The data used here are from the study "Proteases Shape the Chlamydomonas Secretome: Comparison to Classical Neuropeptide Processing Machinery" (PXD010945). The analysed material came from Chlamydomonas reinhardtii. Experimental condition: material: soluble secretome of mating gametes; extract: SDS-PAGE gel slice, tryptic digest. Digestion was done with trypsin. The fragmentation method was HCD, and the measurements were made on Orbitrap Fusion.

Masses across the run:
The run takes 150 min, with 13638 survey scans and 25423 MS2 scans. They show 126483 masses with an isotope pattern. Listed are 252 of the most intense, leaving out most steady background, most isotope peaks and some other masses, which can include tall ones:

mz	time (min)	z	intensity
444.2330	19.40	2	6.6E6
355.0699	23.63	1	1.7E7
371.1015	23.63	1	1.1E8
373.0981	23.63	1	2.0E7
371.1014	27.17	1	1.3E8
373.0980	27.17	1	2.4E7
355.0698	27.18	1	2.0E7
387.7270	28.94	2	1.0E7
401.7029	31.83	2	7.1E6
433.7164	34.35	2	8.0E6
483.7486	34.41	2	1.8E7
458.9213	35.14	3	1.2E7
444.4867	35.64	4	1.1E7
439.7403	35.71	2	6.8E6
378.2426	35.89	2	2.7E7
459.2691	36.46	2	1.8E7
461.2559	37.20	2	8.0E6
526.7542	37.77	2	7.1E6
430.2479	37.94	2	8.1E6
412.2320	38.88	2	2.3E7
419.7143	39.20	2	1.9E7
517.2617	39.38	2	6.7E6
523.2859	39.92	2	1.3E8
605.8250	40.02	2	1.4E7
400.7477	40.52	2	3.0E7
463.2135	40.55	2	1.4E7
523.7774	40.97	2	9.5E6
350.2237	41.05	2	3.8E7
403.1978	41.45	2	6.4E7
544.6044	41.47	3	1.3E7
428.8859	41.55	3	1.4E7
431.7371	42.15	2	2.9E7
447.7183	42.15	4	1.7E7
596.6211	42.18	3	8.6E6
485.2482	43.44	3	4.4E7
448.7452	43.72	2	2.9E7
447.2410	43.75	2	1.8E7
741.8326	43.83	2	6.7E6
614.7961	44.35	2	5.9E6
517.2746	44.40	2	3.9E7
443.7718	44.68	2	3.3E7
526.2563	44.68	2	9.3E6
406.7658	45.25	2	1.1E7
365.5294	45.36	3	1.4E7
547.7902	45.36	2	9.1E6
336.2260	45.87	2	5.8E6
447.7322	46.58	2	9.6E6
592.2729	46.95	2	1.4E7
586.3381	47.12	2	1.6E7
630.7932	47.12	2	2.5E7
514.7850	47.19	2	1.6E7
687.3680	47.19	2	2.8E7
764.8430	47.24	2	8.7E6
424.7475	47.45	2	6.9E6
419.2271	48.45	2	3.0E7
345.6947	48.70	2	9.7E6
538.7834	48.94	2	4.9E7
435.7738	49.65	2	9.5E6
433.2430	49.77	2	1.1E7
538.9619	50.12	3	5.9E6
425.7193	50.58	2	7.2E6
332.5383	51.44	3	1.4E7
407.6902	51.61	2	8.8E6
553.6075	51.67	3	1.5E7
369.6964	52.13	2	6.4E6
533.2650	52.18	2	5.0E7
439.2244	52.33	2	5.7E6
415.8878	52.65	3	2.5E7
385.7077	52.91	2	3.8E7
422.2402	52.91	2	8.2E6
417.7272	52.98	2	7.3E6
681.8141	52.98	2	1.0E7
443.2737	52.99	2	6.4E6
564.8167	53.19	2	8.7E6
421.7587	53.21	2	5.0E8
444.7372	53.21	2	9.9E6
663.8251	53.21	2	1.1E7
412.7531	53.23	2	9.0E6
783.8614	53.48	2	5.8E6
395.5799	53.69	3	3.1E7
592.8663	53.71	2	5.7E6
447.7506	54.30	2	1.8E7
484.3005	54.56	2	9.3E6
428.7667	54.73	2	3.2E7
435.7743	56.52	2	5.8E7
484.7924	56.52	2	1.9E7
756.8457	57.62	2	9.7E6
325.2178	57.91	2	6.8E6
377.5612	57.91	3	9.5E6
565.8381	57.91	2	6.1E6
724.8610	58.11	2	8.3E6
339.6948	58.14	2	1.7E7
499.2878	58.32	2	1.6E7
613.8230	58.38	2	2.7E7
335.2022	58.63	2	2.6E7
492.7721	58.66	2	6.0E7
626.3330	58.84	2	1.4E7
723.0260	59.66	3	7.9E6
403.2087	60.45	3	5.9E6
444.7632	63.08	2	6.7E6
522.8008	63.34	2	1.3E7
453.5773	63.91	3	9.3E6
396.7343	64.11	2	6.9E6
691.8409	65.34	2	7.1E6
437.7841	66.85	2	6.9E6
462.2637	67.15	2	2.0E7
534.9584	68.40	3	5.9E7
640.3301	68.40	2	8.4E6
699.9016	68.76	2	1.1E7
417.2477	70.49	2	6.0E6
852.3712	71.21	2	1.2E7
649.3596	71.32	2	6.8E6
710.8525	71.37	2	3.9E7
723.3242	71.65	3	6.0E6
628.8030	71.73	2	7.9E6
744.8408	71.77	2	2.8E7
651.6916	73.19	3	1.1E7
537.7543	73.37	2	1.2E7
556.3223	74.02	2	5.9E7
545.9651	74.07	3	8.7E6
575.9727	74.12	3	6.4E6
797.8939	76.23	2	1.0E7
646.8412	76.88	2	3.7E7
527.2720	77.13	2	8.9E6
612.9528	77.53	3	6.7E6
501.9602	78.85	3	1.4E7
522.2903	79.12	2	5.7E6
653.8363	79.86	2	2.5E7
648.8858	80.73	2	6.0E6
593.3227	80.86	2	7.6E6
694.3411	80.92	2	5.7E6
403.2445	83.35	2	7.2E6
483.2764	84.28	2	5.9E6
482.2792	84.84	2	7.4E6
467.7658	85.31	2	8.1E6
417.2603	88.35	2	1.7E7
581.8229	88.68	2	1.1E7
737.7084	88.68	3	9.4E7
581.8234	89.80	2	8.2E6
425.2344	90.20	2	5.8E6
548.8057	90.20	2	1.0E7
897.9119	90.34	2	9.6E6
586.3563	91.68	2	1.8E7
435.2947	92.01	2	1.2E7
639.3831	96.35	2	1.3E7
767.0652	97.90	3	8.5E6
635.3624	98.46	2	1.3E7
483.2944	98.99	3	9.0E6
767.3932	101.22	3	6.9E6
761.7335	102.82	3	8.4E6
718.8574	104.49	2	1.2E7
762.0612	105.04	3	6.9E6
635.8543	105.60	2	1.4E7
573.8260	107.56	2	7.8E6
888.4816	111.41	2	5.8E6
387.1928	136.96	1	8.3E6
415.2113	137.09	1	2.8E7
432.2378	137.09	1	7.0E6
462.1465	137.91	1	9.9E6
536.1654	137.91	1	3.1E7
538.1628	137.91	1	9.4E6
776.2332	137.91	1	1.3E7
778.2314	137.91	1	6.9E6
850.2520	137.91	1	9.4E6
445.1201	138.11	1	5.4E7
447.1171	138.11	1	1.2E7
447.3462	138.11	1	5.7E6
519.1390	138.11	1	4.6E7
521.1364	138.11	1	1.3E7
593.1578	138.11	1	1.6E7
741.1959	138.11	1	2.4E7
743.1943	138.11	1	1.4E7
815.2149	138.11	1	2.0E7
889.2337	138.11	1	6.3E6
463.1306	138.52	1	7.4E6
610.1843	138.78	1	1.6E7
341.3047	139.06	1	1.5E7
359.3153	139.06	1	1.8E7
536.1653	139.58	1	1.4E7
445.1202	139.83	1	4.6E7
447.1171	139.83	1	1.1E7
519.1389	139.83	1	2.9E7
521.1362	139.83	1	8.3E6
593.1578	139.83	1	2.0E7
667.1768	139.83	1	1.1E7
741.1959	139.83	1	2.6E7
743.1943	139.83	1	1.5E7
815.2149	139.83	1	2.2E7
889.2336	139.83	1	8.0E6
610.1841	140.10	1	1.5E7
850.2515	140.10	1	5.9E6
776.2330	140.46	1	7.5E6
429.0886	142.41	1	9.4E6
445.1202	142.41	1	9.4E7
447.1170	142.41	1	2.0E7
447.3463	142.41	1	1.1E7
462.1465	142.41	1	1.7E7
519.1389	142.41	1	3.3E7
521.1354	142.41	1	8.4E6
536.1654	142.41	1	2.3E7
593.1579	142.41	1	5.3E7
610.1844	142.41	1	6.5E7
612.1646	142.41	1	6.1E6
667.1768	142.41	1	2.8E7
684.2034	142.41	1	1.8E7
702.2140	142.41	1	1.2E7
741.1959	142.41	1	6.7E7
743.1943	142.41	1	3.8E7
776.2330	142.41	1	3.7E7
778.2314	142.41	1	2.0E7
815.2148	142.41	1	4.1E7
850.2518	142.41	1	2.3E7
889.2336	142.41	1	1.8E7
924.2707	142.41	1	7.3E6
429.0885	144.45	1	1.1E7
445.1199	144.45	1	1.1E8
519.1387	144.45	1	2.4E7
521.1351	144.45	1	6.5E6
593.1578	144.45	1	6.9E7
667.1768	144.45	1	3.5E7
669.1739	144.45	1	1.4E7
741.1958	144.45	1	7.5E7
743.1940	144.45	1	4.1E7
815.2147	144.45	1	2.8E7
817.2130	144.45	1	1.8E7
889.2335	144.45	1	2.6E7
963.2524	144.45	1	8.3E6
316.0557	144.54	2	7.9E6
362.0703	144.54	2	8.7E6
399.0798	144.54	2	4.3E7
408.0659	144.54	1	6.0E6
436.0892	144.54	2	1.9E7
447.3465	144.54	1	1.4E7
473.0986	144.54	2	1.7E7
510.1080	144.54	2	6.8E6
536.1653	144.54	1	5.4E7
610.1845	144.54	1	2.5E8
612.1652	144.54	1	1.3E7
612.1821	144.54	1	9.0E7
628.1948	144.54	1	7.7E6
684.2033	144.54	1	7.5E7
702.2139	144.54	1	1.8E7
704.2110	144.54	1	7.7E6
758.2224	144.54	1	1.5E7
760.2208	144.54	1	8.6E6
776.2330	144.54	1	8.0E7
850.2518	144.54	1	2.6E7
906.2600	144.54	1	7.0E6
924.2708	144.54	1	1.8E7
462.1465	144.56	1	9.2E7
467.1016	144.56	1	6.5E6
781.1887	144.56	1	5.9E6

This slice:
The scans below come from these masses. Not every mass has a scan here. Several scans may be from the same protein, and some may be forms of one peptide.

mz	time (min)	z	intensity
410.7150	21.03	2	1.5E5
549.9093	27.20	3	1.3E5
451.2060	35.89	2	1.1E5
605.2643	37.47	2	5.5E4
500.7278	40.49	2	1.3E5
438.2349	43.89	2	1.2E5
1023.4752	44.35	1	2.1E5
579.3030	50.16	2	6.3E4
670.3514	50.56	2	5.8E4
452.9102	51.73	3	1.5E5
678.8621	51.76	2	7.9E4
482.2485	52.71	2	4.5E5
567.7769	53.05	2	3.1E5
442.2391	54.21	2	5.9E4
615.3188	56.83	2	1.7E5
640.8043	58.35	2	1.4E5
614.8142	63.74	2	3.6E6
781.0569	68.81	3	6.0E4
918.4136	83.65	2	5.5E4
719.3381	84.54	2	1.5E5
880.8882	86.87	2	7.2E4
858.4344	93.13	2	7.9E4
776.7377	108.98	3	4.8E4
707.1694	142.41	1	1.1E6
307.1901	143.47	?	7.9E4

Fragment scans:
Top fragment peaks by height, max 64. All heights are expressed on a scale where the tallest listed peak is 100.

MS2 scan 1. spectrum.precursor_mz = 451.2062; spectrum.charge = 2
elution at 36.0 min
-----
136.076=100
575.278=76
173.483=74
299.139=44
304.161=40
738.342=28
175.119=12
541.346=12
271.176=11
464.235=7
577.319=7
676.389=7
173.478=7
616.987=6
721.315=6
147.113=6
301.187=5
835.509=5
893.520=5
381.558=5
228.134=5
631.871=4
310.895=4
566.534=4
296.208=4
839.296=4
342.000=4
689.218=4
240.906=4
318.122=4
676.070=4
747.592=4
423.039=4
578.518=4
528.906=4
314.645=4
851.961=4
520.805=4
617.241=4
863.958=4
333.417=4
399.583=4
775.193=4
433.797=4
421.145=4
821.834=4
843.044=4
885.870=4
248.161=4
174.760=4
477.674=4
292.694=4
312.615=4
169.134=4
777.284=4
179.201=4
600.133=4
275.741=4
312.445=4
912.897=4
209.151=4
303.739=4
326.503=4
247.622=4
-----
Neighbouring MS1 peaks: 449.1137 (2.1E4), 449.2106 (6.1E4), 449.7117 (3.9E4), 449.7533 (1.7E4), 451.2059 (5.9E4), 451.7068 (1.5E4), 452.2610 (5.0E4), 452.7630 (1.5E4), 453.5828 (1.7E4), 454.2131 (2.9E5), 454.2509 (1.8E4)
Assigned peaks: {"y1 +R": 175.119, "y2 +E": 304.161, "y5 +GVD": 575.278, "y6 +Y": 738.342, "y6-NH3": 721.315, "a2": 299.139, "Y immonium": 136.076}
Matches:
1) YYGVDER | fairly confident
Protein: Iar1 InvA related Kinesin (iar1, Q7X931)

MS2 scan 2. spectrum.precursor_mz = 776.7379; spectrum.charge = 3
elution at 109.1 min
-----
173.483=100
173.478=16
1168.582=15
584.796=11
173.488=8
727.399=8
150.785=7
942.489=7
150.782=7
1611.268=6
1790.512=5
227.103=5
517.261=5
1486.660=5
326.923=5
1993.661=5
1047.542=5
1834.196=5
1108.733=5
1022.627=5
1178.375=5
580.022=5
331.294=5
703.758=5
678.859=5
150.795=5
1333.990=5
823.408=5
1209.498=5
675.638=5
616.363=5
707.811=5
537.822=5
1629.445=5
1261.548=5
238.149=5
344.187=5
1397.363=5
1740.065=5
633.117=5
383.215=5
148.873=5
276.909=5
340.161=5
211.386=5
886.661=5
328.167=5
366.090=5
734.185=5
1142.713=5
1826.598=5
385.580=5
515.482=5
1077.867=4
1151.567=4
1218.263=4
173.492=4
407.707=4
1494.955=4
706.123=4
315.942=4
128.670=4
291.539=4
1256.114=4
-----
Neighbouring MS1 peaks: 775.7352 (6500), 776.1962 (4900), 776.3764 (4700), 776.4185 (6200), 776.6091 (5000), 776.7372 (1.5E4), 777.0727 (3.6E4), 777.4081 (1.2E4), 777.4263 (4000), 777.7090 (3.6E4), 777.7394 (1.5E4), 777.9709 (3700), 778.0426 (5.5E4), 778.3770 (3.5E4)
Assigned peaks: {"y5": 517.261, "y7 +PL": 727.399, "y9 +NT": 942.489, "y11 +PE": 1168.582, "y11++": 584.796, "b9": 1047.542, "y11-NH3": 1151.567}
Matches:
1) EDFKDVISLLPENTPLPASDK | fairly confident
Protein: Iar1 InvA related Kinesin (iar1, Q7X931)

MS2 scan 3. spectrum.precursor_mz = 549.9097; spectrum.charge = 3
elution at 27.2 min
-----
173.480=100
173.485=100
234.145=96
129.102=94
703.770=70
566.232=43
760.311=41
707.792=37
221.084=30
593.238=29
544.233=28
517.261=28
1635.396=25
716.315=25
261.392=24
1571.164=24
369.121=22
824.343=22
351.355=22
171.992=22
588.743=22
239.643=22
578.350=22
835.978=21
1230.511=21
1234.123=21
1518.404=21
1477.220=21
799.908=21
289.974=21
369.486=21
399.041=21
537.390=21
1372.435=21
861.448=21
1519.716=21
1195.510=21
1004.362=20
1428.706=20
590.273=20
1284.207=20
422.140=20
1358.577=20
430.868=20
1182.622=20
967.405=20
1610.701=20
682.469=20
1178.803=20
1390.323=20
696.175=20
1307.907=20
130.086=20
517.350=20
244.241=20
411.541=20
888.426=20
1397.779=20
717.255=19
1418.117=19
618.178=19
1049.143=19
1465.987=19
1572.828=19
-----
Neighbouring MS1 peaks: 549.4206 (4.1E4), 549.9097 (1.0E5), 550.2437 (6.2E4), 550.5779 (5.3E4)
Assigned peaks: {"y2 +SK": 234.145, "y5 +APD": 517.261, "y10++": 588.743, "y12++ +DD": 703.770, "y13++ +L": 760.311, "b6": 716.315, "b9++ +YHD": 566.232, "b12++ +APD": 707.792, "y1-H2O": 129.102, "y1-NH3": 130.086, "b10-NH3++": 593.238, "p-NH3+++": 544.233}
Matches:
1) KLDDDEYHDAPDSK | fairly confident
Protein: Circadian RNA-binding protein CHLAMY 1 subunit C1 (Q6RBZ1)

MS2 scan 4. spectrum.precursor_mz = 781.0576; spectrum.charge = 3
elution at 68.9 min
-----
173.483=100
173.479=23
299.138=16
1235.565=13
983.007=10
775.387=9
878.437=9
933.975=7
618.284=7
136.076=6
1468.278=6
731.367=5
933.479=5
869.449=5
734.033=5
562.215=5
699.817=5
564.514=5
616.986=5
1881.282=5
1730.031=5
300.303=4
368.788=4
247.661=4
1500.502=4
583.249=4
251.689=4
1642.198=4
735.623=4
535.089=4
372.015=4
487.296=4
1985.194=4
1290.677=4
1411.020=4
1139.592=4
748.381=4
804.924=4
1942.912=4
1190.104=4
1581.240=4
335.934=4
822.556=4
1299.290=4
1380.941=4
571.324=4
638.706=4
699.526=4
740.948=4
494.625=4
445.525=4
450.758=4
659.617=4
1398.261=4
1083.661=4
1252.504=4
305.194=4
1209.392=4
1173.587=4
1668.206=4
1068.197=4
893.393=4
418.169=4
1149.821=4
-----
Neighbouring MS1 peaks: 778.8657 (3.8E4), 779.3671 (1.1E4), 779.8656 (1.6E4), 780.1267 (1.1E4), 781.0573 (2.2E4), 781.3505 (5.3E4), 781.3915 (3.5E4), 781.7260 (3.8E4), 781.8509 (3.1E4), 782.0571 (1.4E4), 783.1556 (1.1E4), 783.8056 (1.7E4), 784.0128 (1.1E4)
Assigned peaks: {"y10": 1139.592, "y14++": 748.381, "y15++ +L": 804.924, "y16++ +E": 869.449, "y17++ +Q": 933.479, "y18++ +V": 983.007, "p-NH3+++": 775.387, "y17++ M+1": 933.975}
Matches:
1) AASM(ox)VQELIGGEHANTSQVVQR | fairly confident
Protein: Circadian RNA-binding protein CHLAMY 1 subunit C1 (Q6RBZ1)

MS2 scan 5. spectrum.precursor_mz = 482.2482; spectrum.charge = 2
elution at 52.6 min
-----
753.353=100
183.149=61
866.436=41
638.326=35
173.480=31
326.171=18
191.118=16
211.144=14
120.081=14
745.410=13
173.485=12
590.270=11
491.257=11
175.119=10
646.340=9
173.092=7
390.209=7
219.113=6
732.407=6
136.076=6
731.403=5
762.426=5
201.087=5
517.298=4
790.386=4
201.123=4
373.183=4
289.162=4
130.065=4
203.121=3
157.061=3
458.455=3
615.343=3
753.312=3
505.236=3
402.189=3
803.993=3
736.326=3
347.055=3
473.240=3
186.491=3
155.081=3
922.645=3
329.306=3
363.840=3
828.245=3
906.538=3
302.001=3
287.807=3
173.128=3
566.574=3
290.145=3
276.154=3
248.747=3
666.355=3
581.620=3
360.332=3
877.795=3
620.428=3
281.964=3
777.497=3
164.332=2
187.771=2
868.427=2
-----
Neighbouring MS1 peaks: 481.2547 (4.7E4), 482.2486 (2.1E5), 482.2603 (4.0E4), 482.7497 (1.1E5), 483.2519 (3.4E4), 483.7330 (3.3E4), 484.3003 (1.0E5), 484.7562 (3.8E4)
Assigned peaks: {"y1 +R": 175.119, "y2 +N": 289.162, "y3 +T": 390.209, "y4 +T": 491.257, "y5 +F": 638.326, "y6 +D": 753.353, "y7 +L": 866.436, "b2 +PL": 211.144, "b3 +D": 326.171, "b4 +F": 473.240, "y3-NH3": 373.183, "y6-NH3": 736.326, "a2": 183.149, "F immonium": 120.081}
Matches:
1) PLDFTTNR | confident
Protein: GTP-binding nuclear protein (CHLRE_03g191050v5, A8IRX5)

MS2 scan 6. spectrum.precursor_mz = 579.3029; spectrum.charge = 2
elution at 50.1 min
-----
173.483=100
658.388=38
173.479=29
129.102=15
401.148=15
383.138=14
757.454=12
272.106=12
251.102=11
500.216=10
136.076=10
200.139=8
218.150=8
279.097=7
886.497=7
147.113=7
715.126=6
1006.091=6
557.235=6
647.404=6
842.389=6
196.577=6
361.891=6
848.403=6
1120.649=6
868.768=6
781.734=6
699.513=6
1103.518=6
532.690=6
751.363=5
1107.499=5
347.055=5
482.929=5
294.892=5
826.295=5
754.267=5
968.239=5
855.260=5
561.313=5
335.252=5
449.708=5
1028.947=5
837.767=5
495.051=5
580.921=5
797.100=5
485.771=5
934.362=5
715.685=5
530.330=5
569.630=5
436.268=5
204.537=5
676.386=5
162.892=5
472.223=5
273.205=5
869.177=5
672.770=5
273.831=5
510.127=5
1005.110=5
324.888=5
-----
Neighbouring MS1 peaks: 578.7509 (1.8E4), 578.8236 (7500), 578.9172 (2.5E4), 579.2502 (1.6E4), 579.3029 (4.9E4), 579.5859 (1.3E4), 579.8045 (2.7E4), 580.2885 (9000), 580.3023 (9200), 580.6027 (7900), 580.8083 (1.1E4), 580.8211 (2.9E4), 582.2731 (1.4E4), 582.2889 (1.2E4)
Assigned peaks: no assignments
Matches: unknown

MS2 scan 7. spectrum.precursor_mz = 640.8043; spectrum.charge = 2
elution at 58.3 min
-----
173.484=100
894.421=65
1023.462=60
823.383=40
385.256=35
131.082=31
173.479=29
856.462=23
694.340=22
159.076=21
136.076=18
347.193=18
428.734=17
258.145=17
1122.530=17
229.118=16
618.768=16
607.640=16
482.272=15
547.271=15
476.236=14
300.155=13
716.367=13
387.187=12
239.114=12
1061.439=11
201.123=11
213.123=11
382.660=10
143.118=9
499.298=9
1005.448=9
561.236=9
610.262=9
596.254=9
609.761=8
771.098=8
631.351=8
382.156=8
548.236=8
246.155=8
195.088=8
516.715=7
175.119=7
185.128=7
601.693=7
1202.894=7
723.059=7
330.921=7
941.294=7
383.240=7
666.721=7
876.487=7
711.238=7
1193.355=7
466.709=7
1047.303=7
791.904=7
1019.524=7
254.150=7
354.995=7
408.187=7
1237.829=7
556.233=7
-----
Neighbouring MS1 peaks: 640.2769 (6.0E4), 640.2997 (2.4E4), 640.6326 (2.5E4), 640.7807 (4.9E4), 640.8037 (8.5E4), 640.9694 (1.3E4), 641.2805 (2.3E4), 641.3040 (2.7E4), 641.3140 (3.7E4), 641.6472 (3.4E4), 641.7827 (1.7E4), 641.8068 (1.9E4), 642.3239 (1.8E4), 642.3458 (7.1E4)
Assigned peaks: {"y3 +AEK": 347.193, "y4 +E": 476.236, "y5 +A": 547.271, "y6 +F": 694.340, "y7 +E": 823.383, "y8 +A": 894.421, "y9 +E": 1023.462, "y10 +V": 1122.530, "b2 +SA": 159.076, "b3 +V": 258.145, "b4 +E": 387.187, "b10": 1005.448, "a2": 131.082, "int. AVE": 300.155}
Matches:
1) SAVEAEFAEAEK | confident
Protein: PB1 domain-containing protein (CHLRE_10g430501v5, A0A2K3D9U2)

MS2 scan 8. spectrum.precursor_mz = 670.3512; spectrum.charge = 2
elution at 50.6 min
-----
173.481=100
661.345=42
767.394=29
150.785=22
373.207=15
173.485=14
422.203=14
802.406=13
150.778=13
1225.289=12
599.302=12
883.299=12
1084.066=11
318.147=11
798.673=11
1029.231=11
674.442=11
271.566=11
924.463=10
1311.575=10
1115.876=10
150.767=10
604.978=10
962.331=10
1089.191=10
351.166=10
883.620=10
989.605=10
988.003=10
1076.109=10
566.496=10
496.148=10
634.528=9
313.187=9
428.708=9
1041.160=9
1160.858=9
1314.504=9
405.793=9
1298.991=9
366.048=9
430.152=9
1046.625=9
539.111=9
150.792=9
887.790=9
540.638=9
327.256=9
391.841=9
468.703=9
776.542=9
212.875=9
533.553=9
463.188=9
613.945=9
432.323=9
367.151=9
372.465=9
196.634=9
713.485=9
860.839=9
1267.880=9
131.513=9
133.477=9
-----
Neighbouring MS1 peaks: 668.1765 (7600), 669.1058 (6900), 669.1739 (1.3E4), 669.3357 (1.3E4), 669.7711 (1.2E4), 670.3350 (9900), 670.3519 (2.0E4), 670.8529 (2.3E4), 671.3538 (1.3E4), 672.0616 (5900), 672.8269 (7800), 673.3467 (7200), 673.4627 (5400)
Assigned peaks: {"y3 +PEK": 373.207, "y5 +PE": 599.302, "y7 +PA": 767.394, "b4": 313.187, "p-H2O++": 661.345}
Matches:
1) LAAGLM(ox)PAPEPEK | fairly confident
Protein: PB1 domain-containing protein (CHLRE_10g430501v5, A0A2K3D9U2)

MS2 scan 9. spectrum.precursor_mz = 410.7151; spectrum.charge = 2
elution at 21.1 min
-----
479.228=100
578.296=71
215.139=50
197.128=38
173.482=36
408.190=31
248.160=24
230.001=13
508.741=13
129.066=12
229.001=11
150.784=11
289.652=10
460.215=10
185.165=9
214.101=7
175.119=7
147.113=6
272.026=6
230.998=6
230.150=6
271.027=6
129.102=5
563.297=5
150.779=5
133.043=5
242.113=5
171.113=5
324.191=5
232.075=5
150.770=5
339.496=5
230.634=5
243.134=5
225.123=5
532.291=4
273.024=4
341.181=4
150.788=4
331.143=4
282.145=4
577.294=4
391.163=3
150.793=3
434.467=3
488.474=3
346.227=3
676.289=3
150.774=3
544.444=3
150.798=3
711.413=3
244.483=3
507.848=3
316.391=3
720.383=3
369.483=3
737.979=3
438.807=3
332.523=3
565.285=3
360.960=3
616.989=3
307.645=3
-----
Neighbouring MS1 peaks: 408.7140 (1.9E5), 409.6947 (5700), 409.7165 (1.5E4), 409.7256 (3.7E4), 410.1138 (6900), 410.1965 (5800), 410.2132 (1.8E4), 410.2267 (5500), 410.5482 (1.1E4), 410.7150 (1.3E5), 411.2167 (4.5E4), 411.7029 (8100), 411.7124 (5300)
Assigned peaks: {"y1 +K": 147.113, "y2 +T": 248.160, "y3 +C(cam)": 408.190, "y4 +A": 479.228, "y5 +V": 578.296, "y5++": 289.652, "b2 +EI": 243.134, "y1-H2O": 129.102, "y2-H2O": 230.150, "y3-NH3": 391.163, "b2-H2O": 225.123, "b3-H2O": 324.191, "a2": 215.139, "int. VA": 171.113, "int. AC(cam)": 232.075, "int. VAC(cam)": 331.143, "C(cam) immonium": 133.043}
Matches:
1) EIVAC(cam)TK | confident
Protein: Ribulose bisphosphate carboxylase small subunit, chloroplastic 1 (RBCS1, P00873) (or a close relative)

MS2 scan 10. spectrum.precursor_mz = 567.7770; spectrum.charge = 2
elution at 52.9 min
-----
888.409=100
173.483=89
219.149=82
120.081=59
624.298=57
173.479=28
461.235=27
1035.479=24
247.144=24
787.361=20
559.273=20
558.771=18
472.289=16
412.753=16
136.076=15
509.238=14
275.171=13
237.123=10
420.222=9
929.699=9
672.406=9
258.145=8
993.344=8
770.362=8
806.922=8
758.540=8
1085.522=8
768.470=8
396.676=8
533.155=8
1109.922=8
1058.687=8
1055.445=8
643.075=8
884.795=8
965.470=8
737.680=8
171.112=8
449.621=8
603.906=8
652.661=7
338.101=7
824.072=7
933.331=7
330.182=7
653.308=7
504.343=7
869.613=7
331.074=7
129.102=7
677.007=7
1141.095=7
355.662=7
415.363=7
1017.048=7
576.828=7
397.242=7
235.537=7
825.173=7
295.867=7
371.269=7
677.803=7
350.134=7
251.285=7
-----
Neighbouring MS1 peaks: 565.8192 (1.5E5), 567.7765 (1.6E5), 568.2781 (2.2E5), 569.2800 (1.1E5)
Assigned peaks: {"y2 +QK": 275.171, "y4 +GE": 461.235, "y5 +Y": 624.298, "y6 +Y": 787.361, "y7 +T": 888.409, "y8 +F": 1035.479, "b2 +VF": 247.144, "y1-H2O": 129.102, "y2-NH3": 258.145, "y8-H2O++": 509.238, "b3-H2O": 330.182, "a2": 219.149, "p-H2O++": 558.771, "int. YGE": 350.134, "F immonium": 120.081, "Y immonium": 136.076, "p-H2O++ M+1": 559.273}
Matches:
1) VFTYYGEQK | confident
Protein: Eukaryotic translation initiation factor 2A (CHLRE_08g375900v5, A0A2K3DHP9)

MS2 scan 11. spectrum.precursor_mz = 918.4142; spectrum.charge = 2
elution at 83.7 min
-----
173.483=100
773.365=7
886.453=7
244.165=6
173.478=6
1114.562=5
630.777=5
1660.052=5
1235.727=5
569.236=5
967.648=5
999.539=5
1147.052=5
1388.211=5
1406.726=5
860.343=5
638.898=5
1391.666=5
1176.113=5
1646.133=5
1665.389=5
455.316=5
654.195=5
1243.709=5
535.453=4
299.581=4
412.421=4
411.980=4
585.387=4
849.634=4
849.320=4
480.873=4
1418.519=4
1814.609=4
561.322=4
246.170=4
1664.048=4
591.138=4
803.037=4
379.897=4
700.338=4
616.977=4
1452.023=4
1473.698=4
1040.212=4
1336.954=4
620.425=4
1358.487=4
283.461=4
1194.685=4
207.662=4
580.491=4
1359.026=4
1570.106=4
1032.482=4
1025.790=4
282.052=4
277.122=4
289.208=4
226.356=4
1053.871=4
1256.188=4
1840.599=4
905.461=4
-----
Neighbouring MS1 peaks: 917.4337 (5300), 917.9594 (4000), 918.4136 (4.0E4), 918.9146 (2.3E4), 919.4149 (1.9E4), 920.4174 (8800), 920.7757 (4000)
Assigned peaks: {"y2 +PK": 244.165, "y7": 773.365, "y8 +L": 886.453, "y9 +L": 999.539, "y10 +D": 1114.562, "y13 +GGY": 1391.666}
Matches:
1) EEDAGGYDLLDEGEVPK | fairly confident
Protein: Iar1 InvA related Kinesin (iar1, Q7X931)

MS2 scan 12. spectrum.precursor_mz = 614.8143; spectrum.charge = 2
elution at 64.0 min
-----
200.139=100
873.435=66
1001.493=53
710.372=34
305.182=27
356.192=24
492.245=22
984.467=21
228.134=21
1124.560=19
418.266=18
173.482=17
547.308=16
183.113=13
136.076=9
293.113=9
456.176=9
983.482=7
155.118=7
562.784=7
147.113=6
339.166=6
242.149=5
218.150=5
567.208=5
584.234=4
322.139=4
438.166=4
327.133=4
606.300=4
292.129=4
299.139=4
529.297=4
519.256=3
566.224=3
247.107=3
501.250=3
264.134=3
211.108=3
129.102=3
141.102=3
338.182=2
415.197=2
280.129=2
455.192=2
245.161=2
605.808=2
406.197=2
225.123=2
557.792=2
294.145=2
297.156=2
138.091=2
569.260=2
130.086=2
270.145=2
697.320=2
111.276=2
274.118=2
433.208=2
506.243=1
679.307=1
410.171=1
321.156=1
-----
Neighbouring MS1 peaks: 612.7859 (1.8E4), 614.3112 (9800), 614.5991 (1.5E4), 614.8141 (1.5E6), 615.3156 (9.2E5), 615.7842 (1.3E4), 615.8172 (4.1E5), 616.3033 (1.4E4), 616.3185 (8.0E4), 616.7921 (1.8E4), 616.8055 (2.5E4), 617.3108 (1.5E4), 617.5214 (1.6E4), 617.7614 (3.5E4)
Assigned peaks: {"y1 +K": 147.113, "y2 +A": 218.150, "y3 +S": 305.182, "y4 +I": 418.266, "y5 +E": 547.308, "y6 +Y": 710.372, "y7 +Y": 873.435, "y8 +Q": 1001.493, "y8++": 501.250, "y9++ +L": 557.792, "b2 +NL": 228.134, "b3 +Q": 356.192, "b4 +Y": 519.256, "y1-H2O": 129.102, "y1-NH3": 130.086, "y5-H2O": 529.297, "y8-H2O": 983.482, "y8-NH3": 984.467, "y8-H2O++": 492.245, "b2-NH3": 211.108, "b3-H2O": 338.182, "b3-NH3": 339.166, "a2": 200.139, "p-H2O++": 605.808, "p-NH3++": 606.300, "int. LQ": 242.149, "int. QY-CO": 264.134, "int. QY": 292.129, "int. YE": 293.113, "int. YY-CO": 299.139, "int. YY": 327.133, "int. YEI": 406.197, "int. YYE-H2O": 438.166, "int. QYY": 455.192, "int. YYE": 456.176, "int. YYEI": 569.260, "int. QYYE": 584.234, "Y immonium": 136.076}
Matches:
1) NLQYYEISAK | confident
Protein: GTP-binding nuclear protein (CHLRE_03g191050v5, A8IRX5)

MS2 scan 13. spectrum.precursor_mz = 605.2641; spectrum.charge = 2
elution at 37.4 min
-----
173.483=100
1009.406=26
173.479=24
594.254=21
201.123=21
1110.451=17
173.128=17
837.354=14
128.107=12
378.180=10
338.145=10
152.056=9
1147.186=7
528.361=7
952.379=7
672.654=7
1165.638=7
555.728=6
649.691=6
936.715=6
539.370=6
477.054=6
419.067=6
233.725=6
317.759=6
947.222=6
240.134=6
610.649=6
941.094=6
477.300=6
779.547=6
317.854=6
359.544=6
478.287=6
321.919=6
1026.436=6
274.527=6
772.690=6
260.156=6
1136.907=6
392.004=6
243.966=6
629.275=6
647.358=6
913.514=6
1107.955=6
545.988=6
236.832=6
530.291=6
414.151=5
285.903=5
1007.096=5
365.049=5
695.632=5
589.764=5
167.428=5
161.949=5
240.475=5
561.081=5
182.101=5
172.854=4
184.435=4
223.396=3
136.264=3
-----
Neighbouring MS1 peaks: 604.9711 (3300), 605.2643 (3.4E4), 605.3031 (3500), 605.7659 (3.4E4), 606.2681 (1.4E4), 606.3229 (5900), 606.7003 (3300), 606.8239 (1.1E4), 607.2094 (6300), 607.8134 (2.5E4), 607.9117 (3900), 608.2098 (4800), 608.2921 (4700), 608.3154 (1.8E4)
Assigned peaks: {"y3 +C(cam)AK": 378.180, "y5 +SE": 594.254, "y7 +GW": 837.354, "y8 +D": 952.379, "y9 +G": 1009.406, "y10 +T": 1110.451, "y10++": 555.728, "b2 +VT": 201.123, "b3-H2O": 240.134, "a2": 173.128}
Matches:
1) VTGDGWSEC(cam)AK | confident
Protein: procollagen-proline 4-dioxygenase (CHLRE_03g160200v5, A8J7D3)

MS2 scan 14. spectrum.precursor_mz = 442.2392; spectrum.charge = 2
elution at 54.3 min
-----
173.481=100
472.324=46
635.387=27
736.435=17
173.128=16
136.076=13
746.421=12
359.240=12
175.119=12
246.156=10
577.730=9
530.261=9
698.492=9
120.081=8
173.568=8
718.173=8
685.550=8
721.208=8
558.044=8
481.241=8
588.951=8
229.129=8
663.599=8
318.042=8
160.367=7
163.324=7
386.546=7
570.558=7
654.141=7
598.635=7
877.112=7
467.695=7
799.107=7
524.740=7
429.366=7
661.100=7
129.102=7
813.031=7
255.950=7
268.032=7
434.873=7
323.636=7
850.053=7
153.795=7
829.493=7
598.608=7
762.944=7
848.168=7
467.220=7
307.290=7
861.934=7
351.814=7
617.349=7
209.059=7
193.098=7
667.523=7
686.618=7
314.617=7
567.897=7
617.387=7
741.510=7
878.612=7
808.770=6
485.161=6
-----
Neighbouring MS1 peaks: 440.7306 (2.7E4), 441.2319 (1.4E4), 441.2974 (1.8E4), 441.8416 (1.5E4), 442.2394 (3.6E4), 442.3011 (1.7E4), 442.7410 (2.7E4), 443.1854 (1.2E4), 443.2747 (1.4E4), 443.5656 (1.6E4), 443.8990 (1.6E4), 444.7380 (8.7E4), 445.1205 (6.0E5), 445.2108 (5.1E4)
Assigned peaks: {"y1 +R": 175.119, "y2 +A": 246.156, "y3 +L": 359.240, "y4 +L": 472.324, "y5 +Y": 635.387, "y6 +T": 736.435, "y2-NH3": 229.129, "Y immonium": 136.076}
Matches:
1) M(ox)TYLLAR | confident
Protein: Iar1 InvA related Kinesin (iar1, Q7X931)

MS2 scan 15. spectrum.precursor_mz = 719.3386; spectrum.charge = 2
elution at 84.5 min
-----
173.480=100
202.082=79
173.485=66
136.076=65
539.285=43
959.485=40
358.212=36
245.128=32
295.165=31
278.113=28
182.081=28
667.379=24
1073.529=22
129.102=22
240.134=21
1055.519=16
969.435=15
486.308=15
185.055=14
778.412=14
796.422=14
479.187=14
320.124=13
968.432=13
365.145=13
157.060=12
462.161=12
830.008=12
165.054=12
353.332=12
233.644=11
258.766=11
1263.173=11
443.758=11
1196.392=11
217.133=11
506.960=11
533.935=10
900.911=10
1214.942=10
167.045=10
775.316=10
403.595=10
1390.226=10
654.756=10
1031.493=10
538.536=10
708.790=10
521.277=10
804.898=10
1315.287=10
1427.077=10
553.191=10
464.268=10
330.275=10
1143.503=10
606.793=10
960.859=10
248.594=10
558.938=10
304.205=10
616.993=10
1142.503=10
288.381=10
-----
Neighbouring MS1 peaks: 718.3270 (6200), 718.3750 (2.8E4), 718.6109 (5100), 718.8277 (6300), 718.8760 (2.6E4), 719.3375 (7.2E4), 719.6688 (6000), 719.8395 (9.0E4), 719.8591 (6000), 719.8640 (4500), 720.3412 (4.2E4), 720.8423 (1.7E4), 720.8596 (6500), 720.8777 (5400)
Assigned peaks: {"y1 +Y": 182.081, "y2 +L": 295.165, "y4 +PF": 539.285, "y5 +K": 667.379, "y6 +E": 796.422, "y7 +Y": 959.485, "y8 +N": 1073.529, "b2 +SN": 202.082, "b3 +Y": 365.145, "b4 +N": 479.187, "b9": 1143.503, "y4-H2O": 521.277, "y6-H2O": 778.412, "y8-H2O": 1055.519, "b2-NH3": 185.055, "b4-NH3": 462.161, "int. PFL": 358.212, "int. KPFL": 486.308, "Y immonium": 136.076}
Matches:
1) SNYNYEKPFLY | confident
Protein: GTP-binding nuclear protein (CHLRE_03g191050v5, A8IRX5)

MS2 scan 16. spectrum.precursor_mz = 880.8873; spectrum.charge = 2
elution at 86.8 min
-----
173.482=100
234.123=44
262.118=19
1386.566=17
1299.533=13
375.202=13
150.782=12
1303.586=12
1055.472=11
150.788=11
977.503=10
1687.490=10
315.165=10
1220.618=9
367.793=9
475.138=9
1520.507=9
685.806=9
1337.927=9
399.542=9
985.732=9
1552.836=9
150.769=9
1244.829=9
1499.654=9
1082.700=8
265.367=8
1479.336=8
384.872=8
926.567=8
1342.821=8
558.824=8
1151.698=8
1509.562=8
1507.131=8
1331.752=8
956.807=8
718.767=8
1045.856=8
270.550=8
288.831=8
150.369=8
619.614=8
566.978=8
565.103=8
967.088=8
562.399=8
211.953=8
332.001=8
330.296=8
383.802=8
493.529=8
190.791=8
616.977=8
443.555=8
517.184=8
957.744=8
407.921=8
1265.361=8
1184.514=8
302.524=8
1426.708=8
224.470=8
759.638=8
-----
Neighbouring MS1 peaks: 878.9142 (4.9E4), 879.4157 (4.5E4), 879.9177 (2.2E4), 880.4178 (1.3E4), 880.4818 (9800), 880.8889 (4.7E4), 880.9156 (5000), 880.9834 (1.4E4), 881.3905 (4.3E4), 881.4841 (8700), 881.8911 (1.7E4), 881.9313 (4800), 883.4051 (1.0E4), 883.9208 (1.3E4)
Assigned peaks: {"y8": 1055.472, "y9 +E": 1184.514, "y10 +D": 1299.533, "y12 +LS": 1499.654, "b2 +NF": 262.118, "b3 +L": 375.202, "a2": 234.123}
Matches:
1) NFLSDEEC(cam)DYIVEK | fairly confident
Protein: procollagen-proline 4-dioxygenase (CHLRE_03g160200v5, A8J7D3)

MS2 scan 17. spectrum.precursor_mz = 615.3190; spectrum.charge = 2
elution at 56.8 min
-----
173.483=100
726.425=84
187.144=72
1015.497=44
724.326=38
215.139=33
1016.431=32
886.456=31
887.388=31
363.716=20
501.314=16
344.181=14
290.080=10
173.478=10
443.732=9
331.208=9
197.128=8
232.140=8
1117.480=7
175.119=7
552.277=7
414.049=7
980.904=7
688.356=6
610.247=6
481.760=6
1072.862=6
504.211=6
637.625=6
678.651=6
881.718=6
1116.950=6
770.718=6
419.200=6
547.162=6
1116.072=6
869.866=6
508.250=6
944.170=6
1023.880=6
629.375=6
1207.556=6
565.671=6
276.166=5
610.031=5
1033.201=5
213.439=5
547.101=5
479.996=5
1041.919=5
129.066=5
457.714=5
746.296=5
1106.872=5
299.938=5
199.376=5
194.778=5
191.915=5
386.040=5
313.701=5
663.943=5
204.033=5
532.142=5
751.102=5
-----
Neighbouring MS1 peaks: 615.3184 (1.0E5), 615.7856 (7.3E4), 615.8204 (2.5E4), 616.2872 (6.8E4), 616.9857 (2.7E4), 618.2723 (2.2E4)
Assigned peaks: {"y1 +R": 175.119, "y2 +G": 232.140, "y3 +V": 331.208, "y5 +GI": 501.314, "y6 +Q": 629.375, "y7 +P": 726.425, "y7++": 363.716, "y8 +C(cam)": 886.456, "y8++": 443.732, "y9 +E": 1015.497, "y9++": 508.250, "b2 +TL": 215.139, "b3 +E": 344.181, "b4 +C(cam)": 504.211, "b2-H2O": 197.128, "a2": 187.144, "int. EC(cam)": 290.080}
Matches:
1) TLEC(cam)PQGIVGR | confident
Protein: Circadian RNA-binding protein CHLAMY 1 subunit C1 (Q6RBZ1)
Likely interfering peptide: LTEYGDEFTR, 2+, precursor 615.79. Ions: y2 276.166, y4 552.277, y6 724.326, y7 887.388, y8 1016.431, y9 1117.480

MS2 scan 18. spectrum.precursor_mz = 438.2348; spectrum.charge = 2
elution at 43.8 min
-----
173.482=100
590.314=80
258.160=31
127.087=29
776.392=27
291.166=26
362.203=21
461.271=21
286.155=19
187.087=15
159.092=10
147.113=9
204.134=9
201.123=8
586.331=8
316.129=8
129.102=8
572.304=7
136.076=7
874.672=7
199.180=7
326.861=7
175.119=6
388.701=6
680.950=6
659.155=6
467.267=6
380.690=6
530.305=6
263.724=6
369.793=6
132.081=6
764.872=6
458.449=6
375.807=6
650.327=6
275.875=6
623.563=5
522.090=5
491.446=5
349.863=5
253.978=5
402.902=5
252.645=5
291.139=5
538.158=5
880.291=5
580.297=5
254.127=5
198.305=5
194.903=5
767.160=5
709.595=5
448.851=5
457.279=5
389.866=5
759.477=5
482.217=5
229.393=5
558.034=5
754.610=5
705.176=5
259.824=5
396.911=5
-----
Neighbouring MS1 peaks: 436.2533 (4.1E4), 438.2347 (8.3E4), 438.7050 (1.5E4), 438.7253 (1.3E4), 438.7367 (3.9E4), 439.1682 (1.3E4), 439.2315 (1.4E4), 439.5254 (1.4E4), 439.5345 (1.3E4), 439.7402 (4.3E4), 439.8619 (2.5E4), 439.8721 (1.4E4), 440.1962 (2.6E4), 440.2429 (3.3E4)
Assigned peaks: {"y1 +K": 147.113, "y2 +G": 204.134, "y3 +S": 291.166, "y4 +A": 362.203, "y5 +V": 461.271, "y6 +E": 590.314, "y7 +W": 776.392, "y7++": 388.701, "b2 +VW": 286.155, "y1-H2O": 129.102, "y6-H2O": 572.304, "a2": 258.160, "W immonium": 159.092}
Matches:
1) VWEVASGK | confident
Protein: Eukaryotic translation initiation factor 2A (CHLRE_08g375900v5, A0A2K3DHP9)

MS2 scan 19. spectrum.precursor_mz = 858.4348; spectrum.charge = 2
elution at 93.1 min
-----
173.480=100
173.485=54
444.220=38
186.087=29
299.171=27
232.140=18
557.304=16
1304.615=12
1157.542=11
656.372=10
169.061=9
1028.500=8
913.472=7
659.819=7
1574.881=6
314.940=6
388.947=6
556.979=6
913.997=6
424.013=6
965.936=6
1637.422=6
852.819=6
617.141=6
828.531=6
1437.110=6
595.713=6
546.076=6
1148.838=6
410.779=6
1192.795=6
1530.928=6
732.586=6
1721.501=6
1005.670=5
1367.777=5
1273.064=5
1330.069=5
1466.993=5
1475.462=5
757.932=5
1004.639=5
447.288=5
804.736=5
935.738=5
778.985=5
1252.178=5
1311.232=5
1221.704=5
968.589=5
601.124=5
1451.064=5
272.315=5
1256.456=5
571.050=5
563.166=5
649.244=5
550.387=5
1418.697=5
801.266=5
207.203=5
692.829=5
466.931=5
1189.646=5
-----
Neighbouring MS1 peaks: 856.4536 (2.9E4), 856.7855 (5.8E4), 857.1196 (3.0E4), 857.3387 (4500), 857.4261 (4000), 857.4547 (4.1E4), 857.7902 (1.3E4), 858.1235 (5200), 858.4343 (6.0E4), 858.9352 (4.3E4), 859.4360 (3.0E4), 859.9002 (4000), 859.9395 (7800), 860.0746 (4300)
Assigned peaks: {"y2 +GR": 232.140, "y4 +PD": 444.220, "y5 +L": 557.304, "y6 +V": 656.372, "y8 +EQ": 913.472, "y9 +D": 1028.500, "y10 +E": 1157.542, "y11 +F": 1304.615, "b2 +GQ": 186.087, "b3 +I": 299.171, "b2-NH3": 169.061}
Matches:
1) GQILFEDEQVLPDGR | confident
Protein: Nudix hydrolase domain-containing protein (CHLRE_01g012300v5, A0A2K3E5P3)

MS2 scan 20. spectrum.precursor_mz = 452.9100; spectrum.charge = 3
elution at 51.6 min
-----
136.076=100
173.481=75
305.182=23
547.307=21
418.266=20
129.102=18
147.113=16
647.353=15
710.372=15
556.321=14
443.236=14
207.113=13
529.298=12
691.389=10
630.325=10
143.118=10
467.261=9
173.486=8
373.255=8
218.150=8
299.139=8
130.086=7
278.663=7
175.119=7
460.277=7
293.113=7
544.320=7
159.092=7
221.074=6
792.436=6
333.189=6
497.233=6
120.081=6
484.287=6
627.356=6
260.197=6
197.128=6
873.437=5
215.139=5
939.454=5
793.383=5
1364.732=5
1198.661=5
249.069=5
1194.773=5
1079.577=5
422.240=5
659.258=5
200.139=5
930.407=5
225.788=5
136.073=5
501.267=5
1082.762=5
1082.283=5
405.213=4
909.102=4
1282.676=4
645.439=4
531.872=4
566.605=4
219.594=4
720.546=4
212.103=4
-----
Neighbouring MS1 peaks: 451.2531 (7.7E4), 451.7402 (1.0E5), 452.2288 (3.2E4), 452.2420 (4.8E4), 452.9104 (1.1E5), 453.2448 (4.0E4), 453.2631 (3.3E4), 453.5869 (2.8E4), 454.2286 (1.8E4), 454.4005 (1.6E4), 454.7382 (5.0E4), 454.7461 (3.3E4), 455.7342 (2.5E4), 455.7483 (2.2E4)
Compared with scan 12, this peptide measures about 128.09 Da heavier. The peaks in common include that scan's y1, y2, y3, y4, y5, y6 and y7. Moved by the same mass: that scan's b3 to 484.287 (b4 here), b4 to 647.353 (b5 here).
Assigned peaks: {"y1 +K": 147.113, "y2 +A": 218.150, "y3 +S": 305.182, "y4 +I": 418.266, "y5 +E": 547.307, "y6 +Y": 710.372, "y7 +Y": 873.437, "b4": 484.287, "b5 +Y": 647.353, "b7 +YE": 939.454, "y1-H2O": 129.102, "y1-NH3": 130.086, "y2-H2O": 200.139, "y5-H2O": 529.298, "b4-NH3": 467.261, "b5-NH3": 630.325, "b6-NH3": 793.383, "int. YE": 293.113, "int. LQY": 405.213, "Y immonium": 136.076}
Matches:
1) KNLQYYEISAK | confident
Protein: GTP-binding nuclear protein (CHLRE_03g191050v5, A8IRX5)

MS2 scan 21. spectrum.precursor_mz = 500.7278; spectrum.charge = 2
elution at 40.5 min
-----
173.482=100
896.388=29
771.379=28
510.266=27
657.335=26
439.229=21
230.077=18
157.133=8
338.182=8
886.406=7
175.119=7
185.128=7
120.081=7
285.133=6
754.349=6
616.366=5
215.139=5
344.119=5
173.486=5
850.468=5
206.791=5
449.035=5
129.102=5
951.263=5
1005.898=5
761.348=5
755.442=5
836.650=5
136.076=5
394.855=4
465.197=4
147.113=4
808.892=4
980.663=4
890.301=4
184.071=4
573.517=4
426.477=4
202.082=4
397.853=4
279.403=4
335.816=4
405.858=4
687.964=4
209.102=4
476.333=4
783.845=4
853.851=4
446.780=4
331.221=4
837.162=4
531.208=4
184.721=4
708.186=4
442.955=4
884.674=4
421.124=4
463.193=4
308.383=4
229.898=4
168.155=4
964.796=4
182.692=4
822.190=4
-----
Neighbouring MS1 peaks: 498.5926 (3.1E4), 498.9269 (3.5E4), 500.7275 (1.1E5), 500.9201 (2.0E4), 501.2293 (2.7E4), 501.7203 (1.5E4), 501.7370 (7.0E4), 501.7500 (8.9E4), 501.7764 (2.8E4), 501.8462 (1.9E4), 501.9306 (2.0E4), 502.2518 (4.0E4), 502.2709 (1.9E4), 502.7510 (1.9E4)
Assigned peaks: {"y1 +R": 175.119, "y2 +Y": 338.182, "y3 +T": 439.229, "y4 +A": 510.266, "y5 +F": 657.335, "y6 +N": 771.379, "y7 +D": 886.406, "b2 +ND": 230.077, "b3 +N": 344.119, "y6-NH3": 754.349, "a2": 202.082, "F immonium": 120.081, "Y immonium": 136.076}
Matches:
1) NDNFATYR | confident
Protein: Eukaryotic translation initiation factor 2A (CHLRE_08g375900v5, A0A2K3DHP9)

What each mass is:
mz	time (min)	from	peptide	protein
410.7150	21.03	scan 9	EIVAC(cam)TK	RBCS1 (or a close relative)
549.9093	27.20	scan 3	KLDDDEYHDAPDSK	Circadian RNA-binding protein CHLAMY 1 subunit C1 (Q6RBZ1)
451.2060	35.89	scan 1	YYGVDER	iar1
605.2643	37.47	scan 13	VTGDGWSEC(cam)AK	procollagen-proline 4-dioxygenase (A8J7D3)
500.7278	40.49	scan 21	NDNFATYR	Eukaryotic translation initiation factor 2A (A0A2K3DHP9)
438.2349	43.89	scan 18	VWEVASGK	Eukaryotic translation initiation factor 2A (A0A2K3DHP9)
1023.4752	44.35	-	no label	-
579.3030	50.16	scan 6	no label	-
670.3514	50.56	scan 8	LAAGLM(ox)PAPEPEK	PB1 domain-containing protein (A0A2K3D9U2)
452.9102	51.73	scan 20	KNLQYYEISAK	GTP-binding nuclear protein (A8IRX5)
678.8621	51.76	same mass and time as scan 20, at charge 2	KNLQYYEISAK	GTP-binding nuclear protein (A8IRX5)
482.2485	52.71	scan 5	PLDFTTNR	GTP-binding nuclear protein (A8IRX5)
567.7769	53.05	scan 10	VFTYYGEQK	Eukaryotic translation initiation factor 2A (A0A2K3DHP9)
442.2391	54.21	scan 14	M(ox)TYLLAR	iar1
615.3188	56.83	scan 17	TLEC(cam)PQGIVGR	Circadian RNA-binding protein CHLAMY 1 subunit C1 (Q6RBZ1)
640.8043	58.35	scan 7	SAVEAEFAEAEK	PB1 domain-containing protein (A0A2K3D9U2)
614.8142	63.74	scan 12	NLQYYEISAK	GTP-binding nuclear protein (A8IRX5)
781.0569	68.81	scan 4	AASM(ox)VQELIGGEHANTSQVVQR	Circadian RNA-binding protein CHLAMY 1 subunit C1 (Q6RBZ1)
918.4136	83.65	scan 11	EEDAGGYDLLDEGEVPK	iar1
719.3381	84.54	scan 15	SNYNYEKPFLY	GTP-binding nuclear protein (A8IRX5)
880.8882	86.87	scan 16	NFLSDEEC(cam)DYIVEK	procollagen-proline 4-dioxygenase (A8J7D3)
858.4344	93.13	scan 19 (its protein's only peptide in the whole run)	GQILFEDEQVLPDGR	Nudix hydrolase domain-containing protein (A0A2K3E5P3) (rests on one peptide)
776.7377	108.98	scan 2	EDFKDVISLLPENTPLPASDK	iar1
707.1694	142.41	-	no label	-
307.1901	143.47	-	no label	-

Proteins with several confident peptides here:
- Scans 1, 2, 11 and 14: 4 peptides of Iar1 InvA related Kinesin (iar1, Q7X931). These scans cover residues 746-762, 784-811 and 869-875 of its 1009 residues.
- Scans 3, 4 and 17: 3 peptides of Circadian RNA-binding protein CHLAMY 1 subunit C1 (Q6RBZ1). These scans cover residues 59-72, 181-191 and 237-258 of its 488 residues.
- Scans 5, 12, 15 and 20: 4 peptides of GTP-binding nuclear protein (CHLRE_03g191050v5, A8IRX5). These scans cover residues 53-60 and 146-167 of its 223 residues.
- Scans 7 and 8: 2 peptides of PB1 domain-containing protein (CHLRE_10g430501v5, A0A2K3D9U2). These scans cover residues 435-446 and 475-487 of its 690 residues.
- Scans 10, 18 and 21: 3 peptides of Eukaryotic translation initiation factor 2A (CHLRE_08g375900v5, A0A2K3DHP9). These scans cover residues 101-108, 149-156 and 391-399 of its 617 residues.
- Scans 13 and 16: 2 peptides of procollagen-proline 4-dioxygenase (CHLRE_03g160200v5, A8J7D3). These scans cover residues 56-69 and 187-197 of its 297 residues.